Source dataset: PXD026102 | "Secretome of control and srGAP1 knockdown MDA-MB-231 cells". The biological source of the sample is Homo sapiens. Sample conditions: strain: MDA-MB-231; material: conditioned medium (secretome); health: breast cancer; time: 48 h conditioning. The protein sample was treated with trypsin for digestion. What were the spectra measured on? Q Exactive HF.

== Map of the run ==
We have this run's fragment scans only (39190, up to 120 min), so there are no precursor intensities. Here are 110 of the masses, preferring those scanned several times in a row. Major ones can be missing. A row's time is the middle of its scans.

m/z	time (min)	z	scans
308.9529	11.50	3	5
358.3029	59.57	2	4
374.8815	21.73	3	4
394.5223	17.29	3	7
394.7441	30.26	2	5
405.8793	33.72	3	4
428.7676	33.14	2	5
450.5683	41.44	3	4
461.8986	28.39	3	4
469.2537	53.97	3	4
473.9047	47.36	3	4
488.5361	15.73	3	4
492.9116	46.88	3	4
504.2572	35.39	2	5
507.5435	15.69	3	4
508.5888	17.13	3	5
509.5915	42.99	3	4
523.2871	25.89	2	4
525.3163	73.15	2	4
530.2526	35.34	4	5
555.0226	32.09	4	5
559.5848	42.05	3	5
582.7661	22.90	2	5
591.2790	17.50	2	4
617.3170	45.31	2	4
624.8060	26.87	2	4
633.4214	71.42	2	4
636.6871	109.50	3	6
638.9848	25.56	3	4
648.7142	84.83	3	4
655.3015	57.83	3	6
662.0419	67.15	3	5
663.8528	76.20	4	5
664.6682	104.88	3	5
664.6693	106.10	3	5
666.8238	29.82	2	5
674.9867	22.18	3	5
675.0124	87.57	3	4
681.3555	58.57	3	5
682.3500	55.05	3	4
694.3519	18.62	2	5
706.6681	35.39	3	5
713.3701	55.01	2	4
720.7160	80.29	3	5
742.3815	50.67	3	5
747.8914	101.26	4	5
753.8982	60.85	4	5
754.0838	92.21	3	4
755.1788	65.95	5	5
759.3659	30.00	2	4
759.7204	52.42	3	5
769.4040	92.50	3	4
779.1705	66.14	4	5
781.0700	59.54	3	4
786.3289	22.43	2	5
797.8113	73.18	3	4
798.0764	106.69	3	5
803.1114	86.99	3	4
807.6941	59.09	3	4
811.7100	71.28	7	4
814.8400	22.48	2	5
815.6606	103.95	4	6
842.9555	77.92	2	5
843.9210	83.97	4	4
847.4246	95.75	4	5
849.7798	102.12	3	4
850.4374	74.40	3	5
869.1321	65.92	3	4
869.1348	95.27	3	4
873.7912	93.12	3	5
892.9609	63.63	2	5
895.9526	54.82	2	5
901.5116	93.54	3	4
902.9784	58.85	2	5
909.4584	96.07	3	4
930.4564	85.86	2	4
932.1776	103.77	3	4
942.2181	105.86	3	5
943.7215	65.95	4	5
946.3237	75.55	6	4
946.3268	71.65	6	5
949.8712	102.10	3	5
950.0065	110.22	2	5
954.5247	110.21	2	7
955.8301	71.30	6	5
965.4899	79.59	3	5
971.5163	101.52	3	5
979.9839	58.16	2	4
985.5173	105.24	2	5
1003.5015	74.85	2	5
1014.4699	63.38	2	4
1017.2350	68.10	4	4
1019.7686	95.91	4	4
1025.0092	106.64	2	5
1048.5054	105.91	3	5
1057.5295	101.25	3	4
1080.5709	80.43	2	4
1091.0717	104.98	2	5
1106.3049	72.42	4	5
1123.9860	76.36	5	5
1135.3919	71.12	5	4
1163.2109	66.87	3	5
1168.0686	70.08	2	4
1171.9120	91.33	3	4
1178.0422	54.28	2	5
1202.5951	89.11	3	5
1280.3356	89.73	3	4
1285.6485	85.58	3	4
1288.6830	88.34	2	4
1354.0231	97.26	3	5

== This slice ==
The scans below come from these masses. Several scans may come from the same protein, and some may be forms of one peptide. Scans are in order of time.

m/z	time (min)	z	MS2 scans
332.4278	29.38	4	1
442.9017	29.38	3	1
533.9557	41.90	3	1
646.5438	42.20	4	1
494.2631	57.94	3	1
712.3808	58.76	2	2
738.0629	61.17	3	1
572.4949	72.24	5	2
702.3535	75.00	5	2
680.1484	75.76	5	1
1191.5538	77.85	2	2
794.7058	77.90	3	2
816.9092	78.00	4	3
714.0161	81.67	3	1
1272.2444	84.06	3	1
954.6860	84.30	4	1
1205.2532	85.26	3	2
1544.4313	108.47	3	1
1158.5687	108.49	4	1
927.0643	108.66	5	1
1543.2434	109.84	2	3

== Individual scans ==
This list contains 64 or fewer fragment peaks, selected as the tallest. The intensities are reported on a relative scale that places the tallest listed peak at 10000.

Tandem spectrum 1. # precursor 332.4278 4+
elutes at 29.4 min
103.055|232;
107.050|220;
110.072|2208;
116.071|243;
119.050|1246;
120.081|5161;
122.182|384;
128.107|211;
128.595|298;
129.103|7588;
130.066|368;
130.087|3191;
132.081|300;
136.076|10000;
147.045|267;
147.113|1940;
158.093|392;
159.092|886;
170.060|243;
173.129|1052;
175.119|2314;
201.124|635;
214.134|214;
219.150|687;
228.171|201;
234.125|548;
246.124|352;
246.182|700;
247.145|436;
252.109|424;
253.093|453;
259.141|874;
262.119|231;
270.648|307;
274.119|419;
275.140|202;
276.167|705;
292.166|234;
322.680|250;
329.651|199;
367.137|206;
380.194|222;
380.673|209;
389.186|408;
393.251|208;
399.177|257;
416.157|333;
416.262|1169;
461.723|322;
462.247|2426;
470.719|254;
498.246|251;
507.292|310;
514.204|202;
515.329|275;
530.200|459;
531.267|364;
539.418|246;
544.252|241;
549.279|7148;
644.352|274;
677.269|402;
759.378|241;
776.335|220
Likeliest peptide: LYKYDHNFVK, 99%
Source protein: Dipeptidyl peptidase 1 (CTSC, P53634)
Fragment annotation: 110.07 is imm(H), 120.08 is imm(F), 129.10 is y1-H2O, 130.09 is y1-NH3, 136.08 is imm(Y), 147.11 is y1, 219.15 is int(FV-CO), 228.17 is y2-H2O, 234.13 is int(NF-CO), 246.18 is y2, 247.15 is int(FV), 252.11 is int(HN), 253.09 is int(DH), 262.12 is int(NF), 292.17 is int(YK), 322.68 is y5^2+, 367.14 is int(DHN), 380.19 is y6^2+, 393.25 is y3, 399.18 is int(HNF), 416.16 is int(YDH), 461.72 is y7^2+, 498.25 is int(HNFV), 507.29 is y4, 514.20 is int(DHNF), 530.20 is int(YDHN), 544.25 is int(KYDH), 644.35 is y5, 759.38 is y6

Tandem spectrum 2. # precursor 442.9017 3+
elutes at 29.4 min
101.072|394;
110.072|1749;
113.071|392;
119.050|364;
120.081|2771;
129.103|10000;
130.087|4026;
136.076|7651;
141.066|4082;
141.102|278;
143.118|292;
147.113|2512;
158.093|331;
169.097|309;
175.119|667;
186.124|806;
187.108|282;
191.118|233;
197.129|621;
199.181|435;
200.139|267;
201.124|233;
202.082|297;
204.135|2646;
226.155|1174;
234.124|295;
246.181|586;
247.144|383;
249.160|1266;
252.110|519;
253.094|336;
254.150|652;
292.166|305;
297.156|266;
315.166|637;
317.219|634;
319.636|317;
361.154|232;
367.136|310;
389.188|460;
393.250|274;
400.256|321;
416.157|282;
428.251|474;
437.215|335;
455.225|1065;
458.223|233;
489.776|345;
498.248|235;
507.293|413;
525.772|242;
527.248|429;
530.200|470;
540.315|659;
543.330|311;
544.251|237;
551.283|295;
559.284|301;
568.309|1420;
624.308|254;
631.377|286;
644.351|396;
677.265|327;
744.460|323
The same neutral mass as scan 1, in a different charge state and at about the same time. The peaks in common include that scan's y1, y2, y3, y4 and y5.
Likeliest peptide: LYKYDHNFVK, 99%
Source protein: Dipeptidyl peptidase 1 (CTSC, P53634)
Fragment annotation: 110.07 is imm(H), 120.08 is imm(F), 129.10 is y1-H2O, 130.09 is y1-NH3, 136.08 is imm(Y), 147.11 is y1, 197.13 is y3^2+, 246.18 is y2, 247.14 is int(FV), 249.16 is a2, 252.11 is int(HN), 253.09 is int(DH), 254.15 is y4^2+, 292.17 is int(YK), 367.14 is int(DHN), 393.25 is y3, 416.16 is int(YDH), 455.23 is int(YKY), 498.25 is int(HNFV), 507.29 is y4, 525.77 is y8^2+, 530.20 is int(YDHN), 540.32 is a4, 544.25 is int(KYDH), 551.28 is b4-NH3, 568.31 is b4, 644.35 is y5

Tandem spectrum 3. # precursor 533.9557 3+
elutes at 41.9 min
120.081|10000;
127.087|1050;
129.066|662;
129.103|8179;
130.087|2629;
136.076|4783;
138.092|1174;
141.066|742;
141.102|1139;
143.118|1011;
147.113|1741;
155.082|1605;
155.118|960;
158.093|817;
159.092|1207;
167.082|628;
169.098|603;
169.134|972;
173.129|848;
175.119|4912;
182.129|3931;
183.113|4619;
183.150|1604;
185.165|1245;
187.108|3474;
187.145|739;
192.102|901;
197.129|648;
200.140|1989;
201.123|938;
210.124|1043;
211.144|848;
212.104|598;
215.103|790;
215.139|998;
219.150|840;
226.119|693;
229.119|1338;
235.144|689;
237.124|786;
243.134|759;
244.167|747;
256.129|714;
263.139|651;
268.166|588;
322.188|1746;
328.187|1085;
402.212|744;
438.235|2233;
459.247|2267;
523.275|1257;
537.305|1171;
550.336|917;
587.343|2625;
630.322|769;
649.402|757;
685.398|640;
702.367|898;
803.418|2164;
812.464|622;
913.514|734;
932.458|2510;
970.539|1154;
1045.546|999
Likeliest peptide: QVIDVLETDKHFR, 99%
Source protein: Nucleobindin-2 (NUCB2, P80303)
Fragment annotation: 120.08 is imm(F), 158.09 is y1-NH3, 175.12 is y1, 200.14 is a2, 210.12 is b2-H2O, 322.19 is y2, 328.19 is int(VID), 402.21 is y6^2+, 438.24 is b4-H2O, 459.25 is y3, 523.28 is y8^2+, 537.31 is b5-H2O, 587.34 is y4, 630.32 is y10^2+, 702.37 is y5, 803.42 is y6, 932.46 is y7, 1045.55 is y8

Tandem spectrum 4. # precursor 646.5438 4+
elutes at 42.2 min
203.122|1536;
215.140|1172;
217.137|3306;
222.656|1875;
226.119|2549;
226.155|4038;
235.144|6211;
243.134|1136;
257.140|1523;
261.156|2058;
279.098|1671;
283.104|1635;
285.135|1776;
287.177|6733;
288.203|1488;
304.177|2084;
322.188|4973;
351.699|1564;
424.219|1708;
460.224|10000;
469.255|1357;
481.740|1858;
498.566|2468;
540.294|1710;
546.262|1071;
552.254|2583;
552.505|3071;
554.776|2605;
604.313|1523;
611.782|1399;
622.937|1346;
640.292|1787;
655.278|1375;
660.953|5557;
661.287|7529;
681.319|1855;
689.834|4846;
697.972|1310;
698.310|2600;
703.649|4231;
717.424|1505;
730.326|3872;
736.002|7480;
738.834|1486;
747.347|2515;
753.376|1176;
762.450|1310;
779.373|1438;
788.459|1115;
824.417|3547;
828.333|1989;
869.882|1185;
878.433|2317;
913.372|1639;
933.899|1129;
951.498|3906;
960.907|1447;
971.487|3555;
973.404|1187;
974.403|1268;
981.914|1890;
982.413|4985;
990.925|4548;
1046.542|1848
Likeliest peptide: VYDPKNEEDDM(cam)VEMEEERLR, 55% / VYDPKNEEDDMVE(cam)MEEERLR, 10%
Positional isomers that this scan does not fully resolve.
Source protein: Nucleobindin-2 (NUCB2, P80303), if the peptide is right
Fragment annotation (first sequence): 222.66 is y3^2+, 226.16 is int(PK), 235.14 is a2, 279.10 is int(YD), 287.18 is y4^2+, 288.20 is y2, 351.70 is y5^2+, 460.22 is y10^3+, 481.74 is y7^2+, 498.57 is y11^3+, 546.26 is y8^2+, 552.25 is y17^4+, 552.51 is y17^4+ isotope, 622.94 is y14^3+, 660.95 is y15^3+, 661.29 is y15^3+ isotope, 681.32 is y10-NH3^2+, 689.83 is y10^2+, 703.65 is y16^3+, 736.00 is y17^3+, 738.83 is y11-NH3^2+, 747.35 is y11^2+, 933.90 is y14^2+, 981.91 is y15-H2O^2+, 982.41 is y15-NH3^2+, 990.93 is y15^2+

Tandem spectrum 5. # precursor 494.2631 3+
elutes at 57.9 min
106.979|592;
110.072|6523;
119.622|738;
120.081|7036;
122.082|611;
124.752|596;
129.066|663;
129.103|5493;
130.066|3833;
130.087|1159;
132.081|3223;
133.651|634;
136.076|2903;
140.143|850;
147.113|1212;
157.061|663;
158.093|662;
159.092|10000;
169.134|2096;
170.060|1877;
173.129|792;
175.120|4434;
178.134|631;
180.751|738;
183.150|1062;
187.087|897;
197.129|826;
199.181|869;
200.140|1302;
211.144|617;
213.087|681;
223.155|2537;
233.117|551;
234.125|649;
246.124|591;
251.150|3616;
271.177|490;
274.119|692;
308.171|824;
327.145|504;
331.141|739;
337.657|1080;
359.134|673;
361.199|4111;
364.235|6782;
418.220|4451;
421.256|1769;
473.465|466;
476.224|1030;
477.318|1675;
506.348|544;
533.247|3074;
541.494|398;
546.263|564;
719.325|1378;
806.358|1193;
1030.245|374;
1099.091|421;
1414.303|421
Likeliest peptide: ILHLPTSWD(cam)WR, 65% / IHLLPTSWD(cam)WR, 5%
Two adjacent residues could be the other way round.
Source protein: Dipeptidyl peptidase 1 (CTSC, P53634), if the peptide is right
Fragment annotation (first sequence): 110.07 is imm(H), 158.09 is y1-NH3, 159.09 is imm(W), 175.12 is y1, 199.18 is a2, 361.20 is y2, 364.24 is b3, 477.32 is b4, 533.25 is y3, 719.33 is y4, 806.36 is y5

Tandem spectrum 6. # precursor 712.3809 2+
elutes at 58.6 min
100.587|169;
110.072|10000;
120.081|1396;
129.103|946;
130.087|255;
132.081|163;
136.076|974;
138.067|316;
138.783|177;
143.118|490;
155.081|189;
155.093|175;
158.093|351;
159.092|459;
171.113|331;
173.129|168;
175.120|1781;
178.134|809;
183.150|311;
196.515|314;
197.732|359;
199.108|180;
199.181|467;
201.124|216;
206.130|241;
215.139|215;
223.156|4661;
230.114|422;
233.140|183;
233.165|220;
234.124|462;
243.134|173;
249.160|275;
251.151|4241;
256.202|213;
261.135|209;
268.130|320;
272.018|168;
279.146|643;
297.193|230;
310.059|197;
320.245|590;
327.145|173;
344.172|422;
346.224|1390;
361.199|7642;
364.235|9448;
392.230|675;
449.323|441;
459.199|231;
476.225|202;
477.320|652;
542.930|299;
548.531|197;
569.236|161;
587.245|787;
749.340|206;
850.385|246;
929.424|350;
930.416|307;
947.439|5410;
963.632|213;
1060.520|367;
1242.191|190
Likeliest peptide: IHLLPTSWDWR, 45% / ILHLPTSWDWR, 30%
Two adjacent residues could be the other way round.
Fragment annotation (first sequence): 110.07 is imm(H), 158.09 is y1-NH3, 159.09 is imm(W), 171.11 is int(PT-CO), 175.12 is y1, 199.11 is int(PT), 223.16 is a2, 233.14 is b2-H2O, 251.15 is b2, 344.17 is y2-NH3, 346.22 is b3-H2O, 361.20 is y2, 364.24 is b3, 449.32 is a4, 459.20 is y3-NH3, 476.23 is y3, 477.32 is b4, 587.25 is int(PTSWD), 749.34 is y5, 850.39 is y6, 929.42 is y7-H2O, 930.42 is y7-NH3, 947.44 is y7, 1060.52 is y8

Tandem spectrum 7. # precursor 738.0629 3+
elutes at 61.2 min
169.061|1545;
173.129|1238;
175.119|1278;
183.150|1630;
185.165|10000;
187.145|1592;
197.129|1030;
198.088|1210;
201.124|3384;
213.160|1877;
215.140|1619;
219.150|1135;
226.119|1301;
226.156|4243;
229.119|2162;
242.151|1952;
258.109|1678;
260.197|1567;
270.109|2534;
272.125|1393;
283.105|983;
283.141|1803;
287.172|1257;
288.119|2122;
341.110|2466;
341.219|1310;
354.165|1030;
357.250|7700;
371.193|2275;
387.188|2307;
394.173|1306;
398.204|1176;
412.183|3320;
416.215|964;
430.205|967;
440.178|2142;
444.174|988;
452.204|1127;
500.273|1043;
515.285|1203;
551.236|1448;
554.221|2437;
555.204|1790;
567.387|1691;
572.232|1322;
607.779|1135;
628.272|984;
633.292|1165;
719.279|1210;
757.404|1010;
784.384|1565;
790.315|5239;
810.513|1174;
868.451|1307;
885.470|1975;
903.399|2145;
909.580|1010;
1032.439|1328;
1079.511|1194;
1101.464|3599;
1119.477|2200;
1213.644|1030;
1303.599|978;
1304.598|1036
Likeliest peptide: RGTDEC(cam)AIESIAVAATPIPKL, 99%
Source protein: Dipeptidyl peptidase 1 (CTSC, P53634)
Fragment annotation: 242.15 is int(AVA), 260.20 is y2, 357.25 is y3, 430.21 is b4, 452.20 is b8^2+, 551.24 is b10-H2O^2+, 567.39 is y5, 607.78 is b11-H2O^2+, 719.28 is b6, 790.32 is b7, 810.51 is y8, 903.40 is b8, 909.58 is y9, 1032.44 is b9, 1101.46 is b10-H2O, 1119.48 is b10, 1303.60 is b12, 1304.60 is b12 isotope

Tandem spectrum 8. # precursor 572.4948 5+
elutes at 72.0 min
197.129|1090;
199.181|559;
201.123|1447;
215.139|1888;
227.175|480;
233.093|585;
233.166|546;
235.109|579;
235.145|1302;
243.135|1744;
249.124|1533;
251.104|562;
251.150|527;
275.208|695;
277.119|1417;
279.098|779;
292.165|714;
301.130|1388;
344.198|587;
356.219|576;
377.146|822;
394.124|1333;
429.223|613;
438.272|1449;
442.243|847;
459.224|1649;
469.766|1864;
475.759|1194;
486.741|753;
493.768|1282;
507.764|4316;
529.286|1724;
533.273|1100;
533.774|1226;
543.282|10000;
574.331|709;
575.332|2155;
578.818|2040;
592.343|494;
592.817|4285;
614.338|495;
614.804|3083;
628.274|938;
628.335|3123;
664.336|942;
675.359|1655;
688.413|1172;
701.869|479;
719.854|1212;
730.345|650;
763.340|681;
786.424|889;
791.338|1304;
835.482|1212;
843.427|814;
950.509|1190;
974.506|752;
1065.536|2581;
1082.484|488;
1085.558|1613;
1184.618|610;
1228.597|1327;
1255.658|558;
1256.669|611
Likeliest peptide: LELVHHGPMAVAFEVYDDFLHYKK, 99%
Source protein: Dipeptidyl peptidase 1 (CTSC, P53634)
Fragment annotation: 215.14 is a2, 243.14 is b2, 249.12 is int(FE-CO), 251.10 is int(YD-CO), 251.15 is int(LH), 275.21 is y2, 277.12 is int(FE), 279.10 is int(YD), 292.17 is int(YK), 301.13 is int(HY), 356.22 is b3, 394.12 is int(YDD), 429.22 is int(HYK), 438.27 is y3, 442.24 is b8^2+, 475.76 is y7^2+, 507.76 is b9^2+, 533.27 is y8^2+, 533.77 is y8^2+ isotope, 543.28 is b10^2+, 574.33 is b5-H2O, 575.33 is y4, 592.34 is b5, 592.82 is b11^2+, 614.80 is y9^2+, 628.34 is b12^2+, 664.34 is y10^2+, 688.41 is y5, 701.87 is b13^2+, 719.85 is y11-H2O^2+, 786.42 is b7, 835.48 is y6, 950.51 is y7, 1065.54 is y8, 1085.56 is b10, 1184.62 is b11, 1228.60 is y9, 1255.66 is b12, 1256.67 is b12 isotope

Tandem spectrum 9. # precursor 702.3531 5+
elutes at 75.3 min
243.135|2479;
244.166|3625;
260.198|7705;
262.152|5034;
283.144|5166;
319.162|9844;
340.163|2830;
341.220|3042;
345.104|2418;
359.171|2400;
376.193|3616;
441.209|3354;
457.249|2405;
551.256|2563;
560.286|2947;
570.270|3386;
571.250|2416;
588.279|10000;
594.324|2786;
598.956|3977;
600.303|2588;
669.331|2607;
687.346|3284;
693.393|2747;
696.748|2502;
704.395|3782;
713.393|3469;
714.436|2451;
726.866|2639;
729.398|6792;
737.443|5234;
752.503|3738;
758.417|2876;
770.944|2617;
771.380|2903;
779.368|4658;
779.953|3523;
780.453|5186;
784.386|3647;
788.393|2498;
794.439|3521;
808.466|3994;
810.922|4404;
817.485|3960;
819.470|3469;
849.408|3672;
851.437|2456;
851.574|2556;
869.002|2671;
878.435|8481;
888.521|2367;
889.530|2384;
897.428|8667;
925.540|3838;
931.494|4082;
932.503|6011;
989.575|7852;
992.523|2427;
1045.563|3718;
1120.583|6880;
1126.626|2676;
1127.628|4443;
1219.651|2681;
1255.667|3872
Likeliest peptide: TPAGNFVTLEEGKGDLEEYGQDLLHTVFKN(deam)GK, 85%
Source protein: Nicotinamide phosphoribosyltransferase (NAMPT, P43490)
Fragment annotation: 319.16 is y3, 340.16 is int(PAGN), 441.21 is b5, 457.25 is y8-H2O^2+, 560.29 is a6, 570.27 is b6-H2O, 571.25 is b6-NH3, 588.28 is b6, 594.32 is y5, 669.33 is b7-H2O, 687.35 is b7, 693.39 is y6, 729.40 is y13^2+, 788.39 is b8, 794.44 is y7, 810.92 is y14^2+, 931.49 is y8, 1255.67 is y11-NH3

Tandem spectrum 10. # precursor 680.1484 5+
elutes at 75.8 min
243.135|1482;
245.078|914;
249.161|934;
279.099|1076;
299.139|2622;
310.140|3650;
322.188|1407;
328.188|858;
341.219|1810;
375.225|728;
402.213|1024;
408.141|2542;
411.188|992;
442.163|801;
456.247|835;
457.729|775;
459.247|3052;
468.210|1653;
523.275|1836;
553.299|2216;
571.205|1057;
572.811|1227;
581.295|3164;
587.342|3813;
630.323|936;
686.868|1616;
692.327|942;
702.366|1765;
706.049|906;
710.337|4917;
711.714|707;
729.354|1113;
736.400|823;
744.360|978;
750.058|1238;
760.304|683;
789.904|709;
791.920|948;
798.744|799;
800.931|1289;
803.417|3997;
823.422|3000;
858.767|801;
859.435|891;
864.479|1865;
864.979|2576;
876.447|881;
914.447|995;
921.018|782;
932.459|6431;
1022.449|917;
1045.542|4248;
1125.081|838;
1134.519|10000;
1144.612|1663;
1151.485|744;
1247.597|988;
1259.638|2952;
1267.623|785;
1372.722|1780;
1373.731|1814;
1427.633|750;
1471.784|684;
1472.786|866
Against scan 3, this peptide measures about 1796.86 Da heavier. Shared peaks include that scan's y4, y5, y6, y6^2+, y7, y8, y8^2+ and y10^2+.
Likeliest peptide: IEPPDTGLYYDEYLKQVIDVLETDKHFR, 99%
Source protein: Nucleobindin-2 (NUCB2, P80303)
Fragment annotation: 243.14 is b2, 245.08 is int(DE), 279.10 is int(YD), 310.14 is int(PPD), 322.19 is y2, 328.19 is int(VID), 341.22 is int(QVI), 402.21 is y6^2+, 408.14 is int(YDE), 411.19 is int(PPDT), 442.16 is int(YYD), 456.25 is int(QVID), 457.73 is y7-H2O^2+, 459.25 is y3, 468.21 is int(PPDTG), 523.28 is y8^2+, 571.21 is int(YYDE), 572.81 is y9^2+, 581.30 is int(PPDTGL), 587.34 is y4, 630.32 is y10^2+, 686.87 is y11^2+, 692.33 is b7-H2O, 702.37 is y5, 710.34 is b7, 711.71 is y17^3+, 736.40 is y12^2+, 750.06 is y18^3+, 791.92 is y13-NH3^2+, 803.42 is y6, 823.42 is b8, 858.77 is y20^3+, 864.48 is y14^2+, 864.98 is y14^2+ isotope, 914.45 is y7-H2O, 921.02 is y15^2+, 932.46 is y7, 1045.54 is y8, 1144.61 is y9, 1259.64 is y10, 1372.72 is y11, 1373.73 is y11 isotope, 1471.78 is y12, 1472.79 is y12 isotope

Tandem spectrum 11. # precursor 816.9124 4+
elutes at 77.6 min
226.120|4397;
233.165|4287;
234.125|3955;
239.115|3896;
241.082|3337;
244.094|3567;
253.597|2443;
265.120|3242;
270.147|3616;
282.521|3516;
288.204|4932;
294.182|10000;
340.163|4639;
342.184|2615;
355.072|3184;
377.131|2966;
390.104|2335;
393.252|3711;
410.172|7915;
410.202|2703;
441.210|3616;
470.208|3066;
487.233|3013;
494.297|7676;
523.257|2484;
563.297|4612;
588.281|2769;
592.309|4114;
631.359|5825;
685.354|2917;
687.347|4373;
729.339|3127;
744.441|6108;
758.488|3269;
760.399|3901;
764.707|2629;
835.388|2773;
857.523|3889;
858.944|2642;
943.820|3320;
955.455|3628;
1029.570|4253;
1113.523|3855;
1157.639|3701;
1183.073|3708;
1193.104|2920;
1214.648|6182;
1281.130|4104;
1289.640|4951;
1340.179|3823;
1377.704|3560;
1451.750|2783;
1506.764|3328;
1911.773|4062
Against scan 9, the neutral mass is about 243.11 Da lighter. The peaks in common include that scan's b5, b6 and b7.
Likeliest peptide: TPAGNFVTLEEGKGDLEEYGQD(cam)LLHTVFK, 85%
Source protein: Nicotinamide phosphoribosyltransferase (NAMPT, P43490)
Fragment annotation: 226.12 is int(PAG), 270.15 is b3, 294.18 is y2, 340.16 is int(PAGN), 393.25 is y3, 441.21 is b5, 487.23 is int(PAGNF), 494.30 is y4, 588.28 is b6, 631.36 is y5, 687.35 is b7, 744.44 is y6, 857.52 is y7, 1029.57 is y8, 1157.64 is y9, 1214.65 is y10, 1281.13 is y22-NH3^2+, 1289.64 is y22^2+, 1377.70 is y11, 1506.76 is y12

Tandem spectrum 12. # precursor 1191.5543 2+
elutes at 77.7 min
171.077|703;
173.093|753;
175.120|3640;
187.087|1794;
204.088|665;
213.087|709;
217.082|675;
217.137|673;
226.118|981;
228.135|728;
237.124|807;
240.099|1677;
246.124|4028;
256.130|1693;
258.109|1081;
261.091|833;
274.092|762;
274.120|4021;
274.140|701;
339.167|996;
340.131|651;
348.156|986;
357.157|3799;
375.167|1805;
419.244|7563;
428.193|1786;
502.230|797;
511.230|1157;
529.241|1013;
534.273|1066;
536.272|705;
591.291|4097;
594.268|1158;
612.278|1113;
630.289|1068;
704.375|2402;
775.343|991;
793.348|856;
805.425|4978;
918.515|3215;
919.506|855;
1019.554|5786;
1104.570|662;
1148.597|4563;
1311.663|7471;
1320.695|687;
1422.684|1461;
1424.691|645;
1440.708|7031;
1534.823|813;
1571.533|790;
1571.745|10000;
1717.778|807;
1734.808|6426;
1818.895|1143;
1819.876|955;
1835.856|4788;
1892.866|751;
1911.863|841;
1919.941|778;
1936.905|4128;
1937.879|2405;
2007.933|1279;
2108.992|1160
Likeliest peptide: SWTATTYMEYETLTLGDMIR, 99%
Source protein: Dipeptidyl peptidase 1 (CTSC, P53634)
Fragment annotation: 173.09 is int(TA), 175.12 is y1, 246.12 is a2, 256.13 is int(TAT-H2O), 261.09 is int(ME), 274.12 is b2, 274.14 is int(TAT), 357.16 is b3-H2O, 375.17 is b3, 419.24 is y3, 428.19 is b4-H2O, 529.24 is b5-H2O, 534.27 is y4, 591.29 is y5, 630.29 is b6-H2O, 704.38 is y6, 793.35 is b7-H2O, 805.43 is y7, 918.52 is y8, 1019.55 is y9, 1148.60 is y10, 1311.66 is y11, 1422.68 is y12-H2O, 1440.71 is y12, 1571.75 is y13, 1717.78 is y14-NH3, 1734.81 is y14, 1835.86 is y15, 1936.91 is y16, 2007.93 is y17, 2108.99 is y18

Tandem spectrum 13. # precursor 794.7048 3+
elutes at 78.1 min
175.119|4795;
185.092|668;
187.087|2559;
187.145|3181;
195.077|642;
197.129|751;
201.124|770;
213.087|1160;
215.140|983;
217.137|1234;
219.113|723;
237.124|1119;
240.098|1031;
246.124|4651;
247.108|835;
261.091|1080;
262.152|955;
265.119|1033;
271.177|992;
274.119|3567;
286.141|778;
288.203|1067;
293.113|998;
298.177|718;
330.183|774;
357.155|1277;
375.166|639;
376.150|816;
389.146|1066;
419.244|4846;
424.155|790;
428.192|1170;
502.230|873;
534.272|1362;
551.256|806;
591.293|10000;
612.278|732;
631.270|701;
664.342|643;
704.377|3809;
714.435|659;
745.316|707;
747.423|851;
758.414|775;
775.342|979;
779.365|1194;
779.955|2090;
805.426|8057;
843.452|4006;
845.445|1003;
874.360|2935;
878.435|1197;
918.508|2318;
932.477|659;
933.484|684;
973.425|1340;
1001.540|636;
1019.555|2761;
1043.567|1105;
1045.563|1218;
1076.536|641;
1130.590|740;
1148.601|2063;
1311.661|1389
The same neutral mass as scan 12, in a different charge state and at about the same time. Recurring here: scan 12's y4, y5, y6, y7, y8, y9, y10 and y11.
Likeliest peptide: SWTATTYMEYETLTLGDMIR, 99%
Source protein: Dipeptidyl peptidase 1 (CTSC, P53634)
Fragment annotation: 175.12 is y1, 187.15 is int(TL-CO), 197.13 is int(TL-H2O), 215.14 is int(TL), 237.12 is int(TY-CO), 246.12 is a2, 247.11 is int(TY-H2O), 261.09 is int(ME), 265.12 is int(TY), 271.18 is y2-NH3, 274.12 is b2, 286.14 is int(LGD), 288.20 is y2, 293.11 is int(EY), 357.16 is b3-H2O, 375.17 is b3, 419.24 is y3, 424.16 is int(YME), 428.19 is b4-H2O, 534.27 is y4, 591.29 is y5, 704.38 is y6, 805.43 is y7, 918.51 is y8, 1001.54 is y9-H2O, 1019.56 is y9, 1130.59 is y10-H2O, 1148.60 is y10, 1311.66 is y11

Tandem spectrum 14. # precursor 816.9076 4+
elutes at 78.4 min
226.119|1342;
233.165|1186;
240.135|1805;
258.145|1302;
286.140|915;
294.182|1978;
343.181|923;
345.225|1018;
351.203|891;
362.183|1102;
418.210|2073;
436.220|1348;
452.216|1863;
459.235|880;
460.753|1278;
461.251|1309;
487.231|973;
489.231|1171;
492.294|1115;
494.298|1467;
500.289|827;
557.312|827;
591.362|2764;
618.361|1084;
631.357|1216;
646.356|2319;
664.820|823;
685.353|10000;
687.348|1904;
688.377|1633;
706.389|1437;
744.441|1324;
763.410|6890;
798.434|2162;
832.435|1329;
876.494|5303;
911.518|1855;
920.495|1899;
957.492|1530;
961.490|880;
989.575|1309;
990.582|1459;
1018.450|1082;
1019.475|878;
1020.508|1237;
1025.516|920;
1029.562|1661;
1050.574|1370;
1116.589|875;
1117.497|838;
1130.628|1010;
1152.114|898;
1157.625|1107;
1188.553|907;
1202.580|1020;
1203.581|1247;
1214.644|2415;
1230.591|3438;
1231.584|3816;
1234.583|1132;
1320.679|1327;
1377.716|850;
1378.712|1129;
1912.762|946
Likeliest peptide: TPAGNFVTLEEGKGDLEEYGQD(cam)LLHTVFK, 35%
Source protein: Nicotinamide phosphoribosyltransferase (NAMPT, P43490), if the peptide is right
Fragment annotation: 294.18 is y2, 494.30 is y4, 631.36 is y5, 687.35 is b7, 744.44 is y6, 1029.56 is y8, 1157.63 is y9, 1214.64 is y10, 1230.59 is y21-NH3^2+, 1377.72 is y11, 1378.71 is y11 isotope

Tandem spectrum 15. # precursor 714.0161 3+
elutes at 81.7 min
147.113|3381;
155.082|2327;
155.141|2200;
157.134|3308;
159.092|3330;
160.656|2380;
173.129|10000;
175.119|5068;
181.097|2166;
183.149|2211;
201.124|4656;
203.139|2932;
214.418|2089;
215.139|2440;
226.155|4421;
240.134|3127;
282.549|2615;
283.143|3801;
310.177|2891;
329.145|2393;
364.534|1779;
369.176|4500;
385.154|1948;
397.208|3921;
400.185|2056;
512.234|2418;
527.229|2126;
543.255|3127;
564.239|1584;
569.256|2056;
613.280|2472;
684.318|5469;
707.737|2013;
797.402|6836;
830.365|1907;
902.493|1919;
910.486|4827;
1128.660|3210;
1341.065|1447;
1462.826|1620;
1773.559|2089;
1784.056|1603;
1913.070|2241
Likeliest peptide: (ac)-MNPAAEAEFNILLATDSYK, 99%
Source protein: Nicotinamide phosphoribosyltransferase (NAMPT, P43490)
Fragment annotation: 147.11 is y1, 240.13 is int(PAA), 310.18 is y2, 369.18 is int(PAAE), 385.15 is b3, 397.21 is y3, 512.23 is y4, 527.23 is b5, 569.26 is int(PAAEAE), 613.28 is y5, 684.32 is y6, 797.40 is y7, 910.49 is y8

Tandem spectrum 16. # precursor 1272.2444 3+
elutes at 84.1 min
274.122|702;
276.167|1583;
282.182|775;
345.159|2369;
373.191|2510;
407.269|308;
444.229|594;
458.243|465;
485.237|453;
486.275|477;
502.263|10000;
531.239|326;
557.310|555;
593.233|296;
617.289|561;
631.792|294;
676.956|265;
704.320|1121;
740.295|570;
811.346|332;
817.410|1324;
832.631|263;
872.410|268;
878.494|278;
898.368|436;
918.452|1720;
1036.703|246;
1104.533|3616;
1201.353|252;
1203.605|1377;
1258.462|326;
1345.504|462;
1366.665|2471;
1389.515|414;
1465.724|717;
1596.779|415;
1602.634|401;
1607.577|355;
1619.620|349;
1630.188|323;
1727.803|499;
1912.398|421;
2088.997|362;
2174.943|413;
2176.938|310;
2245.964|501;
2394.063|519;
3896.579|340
Likeliest peptide: IVC(cam)LAWSPDNEHFASGGMDMMVYVWTLSDPETR, 98%
Source protein: WD repeat-containing protein 1 (WDR1, O75083)
Fragment annotation: 274.12 is int(C(cam)L), 276.17 is y2, 345.16 is int(C(cam)LA), 373.19 is b3, 444.23 is int(VC(cam)LA), 458.24 is int(LAWS), 485.24 is y4-NH3, 486.28 is b4, 502.26 is y4, 531.24 is int(C(cam)LAW), 557.31 is b5, 593.23 is int(PDNEH), 617.29 is y5, 704.32 is y6, 740.30 is int(PDNEHF), 817.41 is y7, 918.45 is y8, 1104.53 is y9, 1203.61 is y10, 1366.67 is y11, 1465.72 is y12, 1596.78 is y13, 1727.80 is b15, 2174.94 is y19

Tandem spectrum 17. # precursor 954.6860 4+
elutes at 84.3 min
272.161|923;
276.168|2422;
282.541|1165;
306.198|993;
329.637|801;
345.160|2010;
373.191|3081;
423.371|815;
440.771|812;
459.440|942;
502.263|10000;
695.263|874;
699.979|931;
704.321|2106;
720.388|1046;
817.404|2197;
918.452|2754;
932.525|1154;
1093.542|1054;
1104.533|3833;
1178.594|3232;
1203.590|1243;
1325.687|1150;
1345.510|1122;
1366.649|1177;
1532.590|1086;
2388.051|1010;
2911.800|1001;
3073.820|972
Likeliest peptide: IVC(cam)LAWSPDNEHFASGGMDMMVYVWTLSDPETR isolated at M+1, 85%
Source protein: WD repeat-containing protein 1 (WDR1, O75083)
Fragment annotation: 276.17 is y2, 345.16 is int(C(cam)LA), 373.19 is b3, 502.26 is y4, 704.32 is y6, 817.40 is y7, 918.45 is y8, 1104.53 is y9, 1203.59 is y10, 1366.65 is y11

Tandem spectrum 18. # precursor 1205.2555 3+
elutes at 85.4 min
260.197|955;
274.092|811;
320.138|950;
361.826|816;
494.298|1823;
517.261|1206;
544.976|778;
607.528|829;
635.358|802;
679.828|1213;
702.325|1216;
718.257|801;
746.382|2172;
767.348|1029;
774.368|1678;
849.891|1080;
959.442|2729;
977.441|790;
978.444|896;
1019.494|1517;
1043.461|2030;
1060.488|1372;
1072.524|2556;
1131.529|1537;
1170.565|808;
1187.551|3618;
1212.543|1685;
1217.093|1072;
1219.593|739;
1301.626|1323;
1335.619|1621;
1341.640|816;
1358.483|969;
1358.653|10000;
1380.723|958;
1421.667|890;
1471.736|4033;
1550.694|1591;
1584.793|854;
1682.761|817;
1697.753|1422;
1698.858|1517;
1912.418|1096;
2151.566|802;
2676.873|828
Likeliest peptide: no peptide assigned

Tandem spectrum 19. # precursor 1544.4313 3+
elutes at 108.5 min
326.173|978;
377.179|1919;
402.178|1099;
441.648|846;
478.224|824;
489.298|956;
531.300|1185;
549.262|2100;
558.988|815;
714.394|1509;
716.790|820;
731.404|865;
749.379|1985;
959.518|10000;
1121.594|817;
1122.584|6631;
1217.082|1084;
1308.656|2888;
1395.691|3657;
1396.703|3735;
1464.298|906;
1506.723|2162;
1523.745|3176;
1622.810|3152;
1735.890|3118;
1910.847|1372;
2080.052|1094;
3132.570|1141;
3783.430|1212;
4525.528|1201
Likeliest peptide: GNVLFTVENTDPEC(cam)YWLTNWIETILVQSWYPITVATN(deam)SR, 85%
Source protein: Nicotinamide phosphoribosyltransferase (NAMPT, P43490)
Fragment annotation: 377.18 is y3, 402.18 is int(TNW), 478.22 is y4, 531.30 is b5, 549.26 is y5, 714.39 is b7-NH3, 731.40 is b7, 749.38 is y7, 959.52 is y9, 1122.58 is y10, 1308.66 is y11, 1395.69 is y12, 1396.70 is y12 isotope, 1506.72 is y13-NH3, 1523.75 is y13, 1622.81 is y14, 1735.89 is y15

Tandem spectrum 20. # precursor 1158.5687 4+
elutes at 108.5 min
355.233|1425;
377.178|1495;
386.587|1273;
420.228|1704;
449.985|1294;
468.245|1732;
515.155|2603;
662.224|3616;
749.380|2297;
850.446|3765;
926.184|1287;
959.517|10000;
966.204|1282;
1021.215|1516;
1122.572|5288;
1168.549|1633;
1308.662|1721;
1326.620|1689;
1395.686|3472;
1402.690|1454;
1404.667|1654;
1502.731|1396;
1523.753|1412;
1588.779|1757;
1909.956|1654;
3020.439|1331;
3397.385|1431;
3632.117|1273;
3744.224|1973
Same neutral mass as scan 19, in a different charge state and at about the same time. Shared peaks include that scan's y3, y7, y9, y10, y11, y12 and y13.
Likeliest peptide: GNVLFTVENTDPEC(cam)YWLTNWIETILVQSWYPITVATN(deam)SR, 55%
Source protein: Nicotinamide phosphoribosyltransferase (NAMPT, P43490), if the peptide is right
Fragment annotation: 377.18 is y3, 749.38 is y7, 959.52 is y9, 1122.57 is y10, 1308.66 is y11, 1395.69 is y12, 1523.75 is y13

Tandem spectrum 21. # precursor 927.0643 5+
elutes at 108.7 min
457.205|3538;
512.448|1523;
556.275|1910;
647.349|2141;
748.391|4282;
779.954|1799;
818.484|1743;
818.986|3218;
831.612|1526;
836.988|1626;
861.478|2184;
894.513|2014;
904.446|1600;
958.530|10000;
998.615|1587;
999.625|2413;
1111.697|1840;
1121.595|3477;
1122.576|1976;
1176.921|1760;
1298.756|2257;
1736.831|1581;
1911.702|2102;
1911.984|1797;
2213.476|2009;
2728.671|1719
Likeliest peptide: GNVLFTVENTDPEC(cam)YWLTNWIETILVQSWYPITVATNSR isolated at M+1, 50%
Source protein: Nicotinamide phosphoribosyltransferase (NAMPT, P43490), if the peptide is right
Fragment annotation: 647.35 is y6, 748.39 is y7, 861.48 is y8, 958.53 is y9, 1121.60 is y10

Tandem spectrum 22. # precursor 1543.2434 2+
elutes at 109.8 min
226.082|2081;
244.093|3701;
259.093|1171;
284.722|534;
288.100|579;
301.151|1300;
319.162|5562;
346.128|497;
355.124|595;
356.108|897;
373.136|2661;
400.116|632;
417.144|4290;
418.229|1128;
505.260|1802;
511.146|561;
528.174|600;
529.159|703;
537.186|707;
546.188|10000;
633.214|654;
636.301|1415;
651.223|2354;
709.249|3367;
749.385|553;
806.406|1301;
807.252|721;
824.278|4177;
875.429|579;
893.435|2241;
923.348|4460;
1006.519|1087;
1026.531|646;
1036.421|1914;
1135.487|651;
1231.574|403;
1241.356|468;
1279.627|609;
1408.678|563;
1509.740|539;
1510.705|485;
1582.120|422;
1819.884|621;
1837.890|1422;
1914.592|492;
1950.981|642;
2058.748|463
Likeliest peptide: QDFDQMLQEIQEVKTPEELETFM(ox)LK, 55% / DAGELAQHSRVHSGERPFQC(cam)PHC(cam)PRR isolated at M+1, 15%
More than one peptide fits the precursor and some of the fragments.
Source protein: Proton-coupled zinc antiporter SLC30A9, mitochondrial (SLC30A9, Q6PML9), if the peptide is right
Fragment annotation (first sequence): 226.08 is b2-H2O, 244.09 is b2, 1026.53 is y8, 1135.49 is b9, 1819.88 is y15-H2O, 1837.89 is y15, 1950.98 is y16

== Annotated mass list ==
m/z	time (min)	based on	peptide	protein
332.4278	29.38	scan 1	LYKYDHNFVK	CTSC
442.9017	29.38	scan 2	LYKYDHNFVK	CTSC
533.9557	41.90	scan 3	QVIDVLETDKHFR	NUCB2
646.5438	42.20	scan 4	VYDPKNEEDDM(cam)VEMEEERLR (uncertain)	NUCB2, if the peptide is right
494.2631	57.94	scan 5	ILHLPTSWD(cam)WR (uncertain)	CTSC, if the peptide is right
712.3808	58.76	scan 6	IHLLPTSWDWR (only a guess)	-
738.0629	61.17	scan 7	RGTDEC(cam)AIESIAVAATPIPKL	CTSC
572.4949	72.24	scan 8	LELVHHGPMAVAFEVYDDFLHYKK	CTSC
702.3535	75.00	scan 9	TPAGNFVTLEEGKGDLEEYGQDLLHTVFKN(deam)GK	NAMPT
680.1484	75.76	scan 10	IEPPDTGLYYDEYLKQVIDVLETDKHFR	NUCB2
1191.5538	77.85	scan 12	SWTATTYMEYETLTLGDMIR	CTSC
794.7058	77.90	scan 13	SWTATTYMEYETLTLGDMIR	CTSC
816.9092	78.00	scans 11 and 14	TPAGNFVTLEEGKGDLEEYGQD(cam)LLHTVFK	NAMPT
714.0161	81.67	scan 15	(ac)-MNPAAEAEFNILLATDSYK	NAMPT
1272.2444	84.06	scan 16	IVC(cam)LAWSPDNEHFASGGMDMMVYVWTLSDPETR	WDR1
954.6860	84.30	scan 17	IVC(cam)LAWSPDNEHFASGGMDMMVYVWTLSDPETR isolated at M+1	WDR1
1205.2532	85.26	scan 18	unknown	-
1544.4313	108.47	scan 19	GNVLFTVENTDPEC(cam)YWLTNWIETILVQSWYPITVATN(deam)SR	NAMPT
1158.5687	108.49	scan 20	GNVLFTVENTDPEC(cam)YWLTNWIETILVQSWYPITVATN(deam)SR (uncertain)	NAMPT, if the peptide is right
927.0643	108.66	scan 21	GNVLFTVENTDPEC(cam)YWLTNWIETILVQSWYPITVATNSR isolated at M+1 (uncertain)	NAMPT, if the peptide is right
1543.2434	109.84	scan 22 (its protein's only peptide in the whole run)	QDFDQMLQEIQEVKTPEELETFM(ox)LK (uncertain)	SLC30A9, if the peptide is right (rests on one peptide)

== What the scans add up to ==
- Scans 1, 2, 7, 8, 12 and 13: 4 peptides of Dipeptidyl peptidase 1 (CTSC, P53634). These scans cover residues 167-176, 184-203, 362-385 and 443-463 of its 463 residues. Scan 5 may belong here too.
- Scans 3 and 10: 2 peptides of Nucleobindin-2 (NUCB2, P80303). These scans cover residues 45-72 of its 420 residues. Scan 4 may belong here too.
- Scans 9, 11, 15 and 19: 4 peptides of Nicotinamide phosphoribosyltransferase (NAMPT, P43490). These scans cover residues 1-19, 128-166 and 435-466 of its 491 residues. Scans 14, 20 and 21 may belong here too.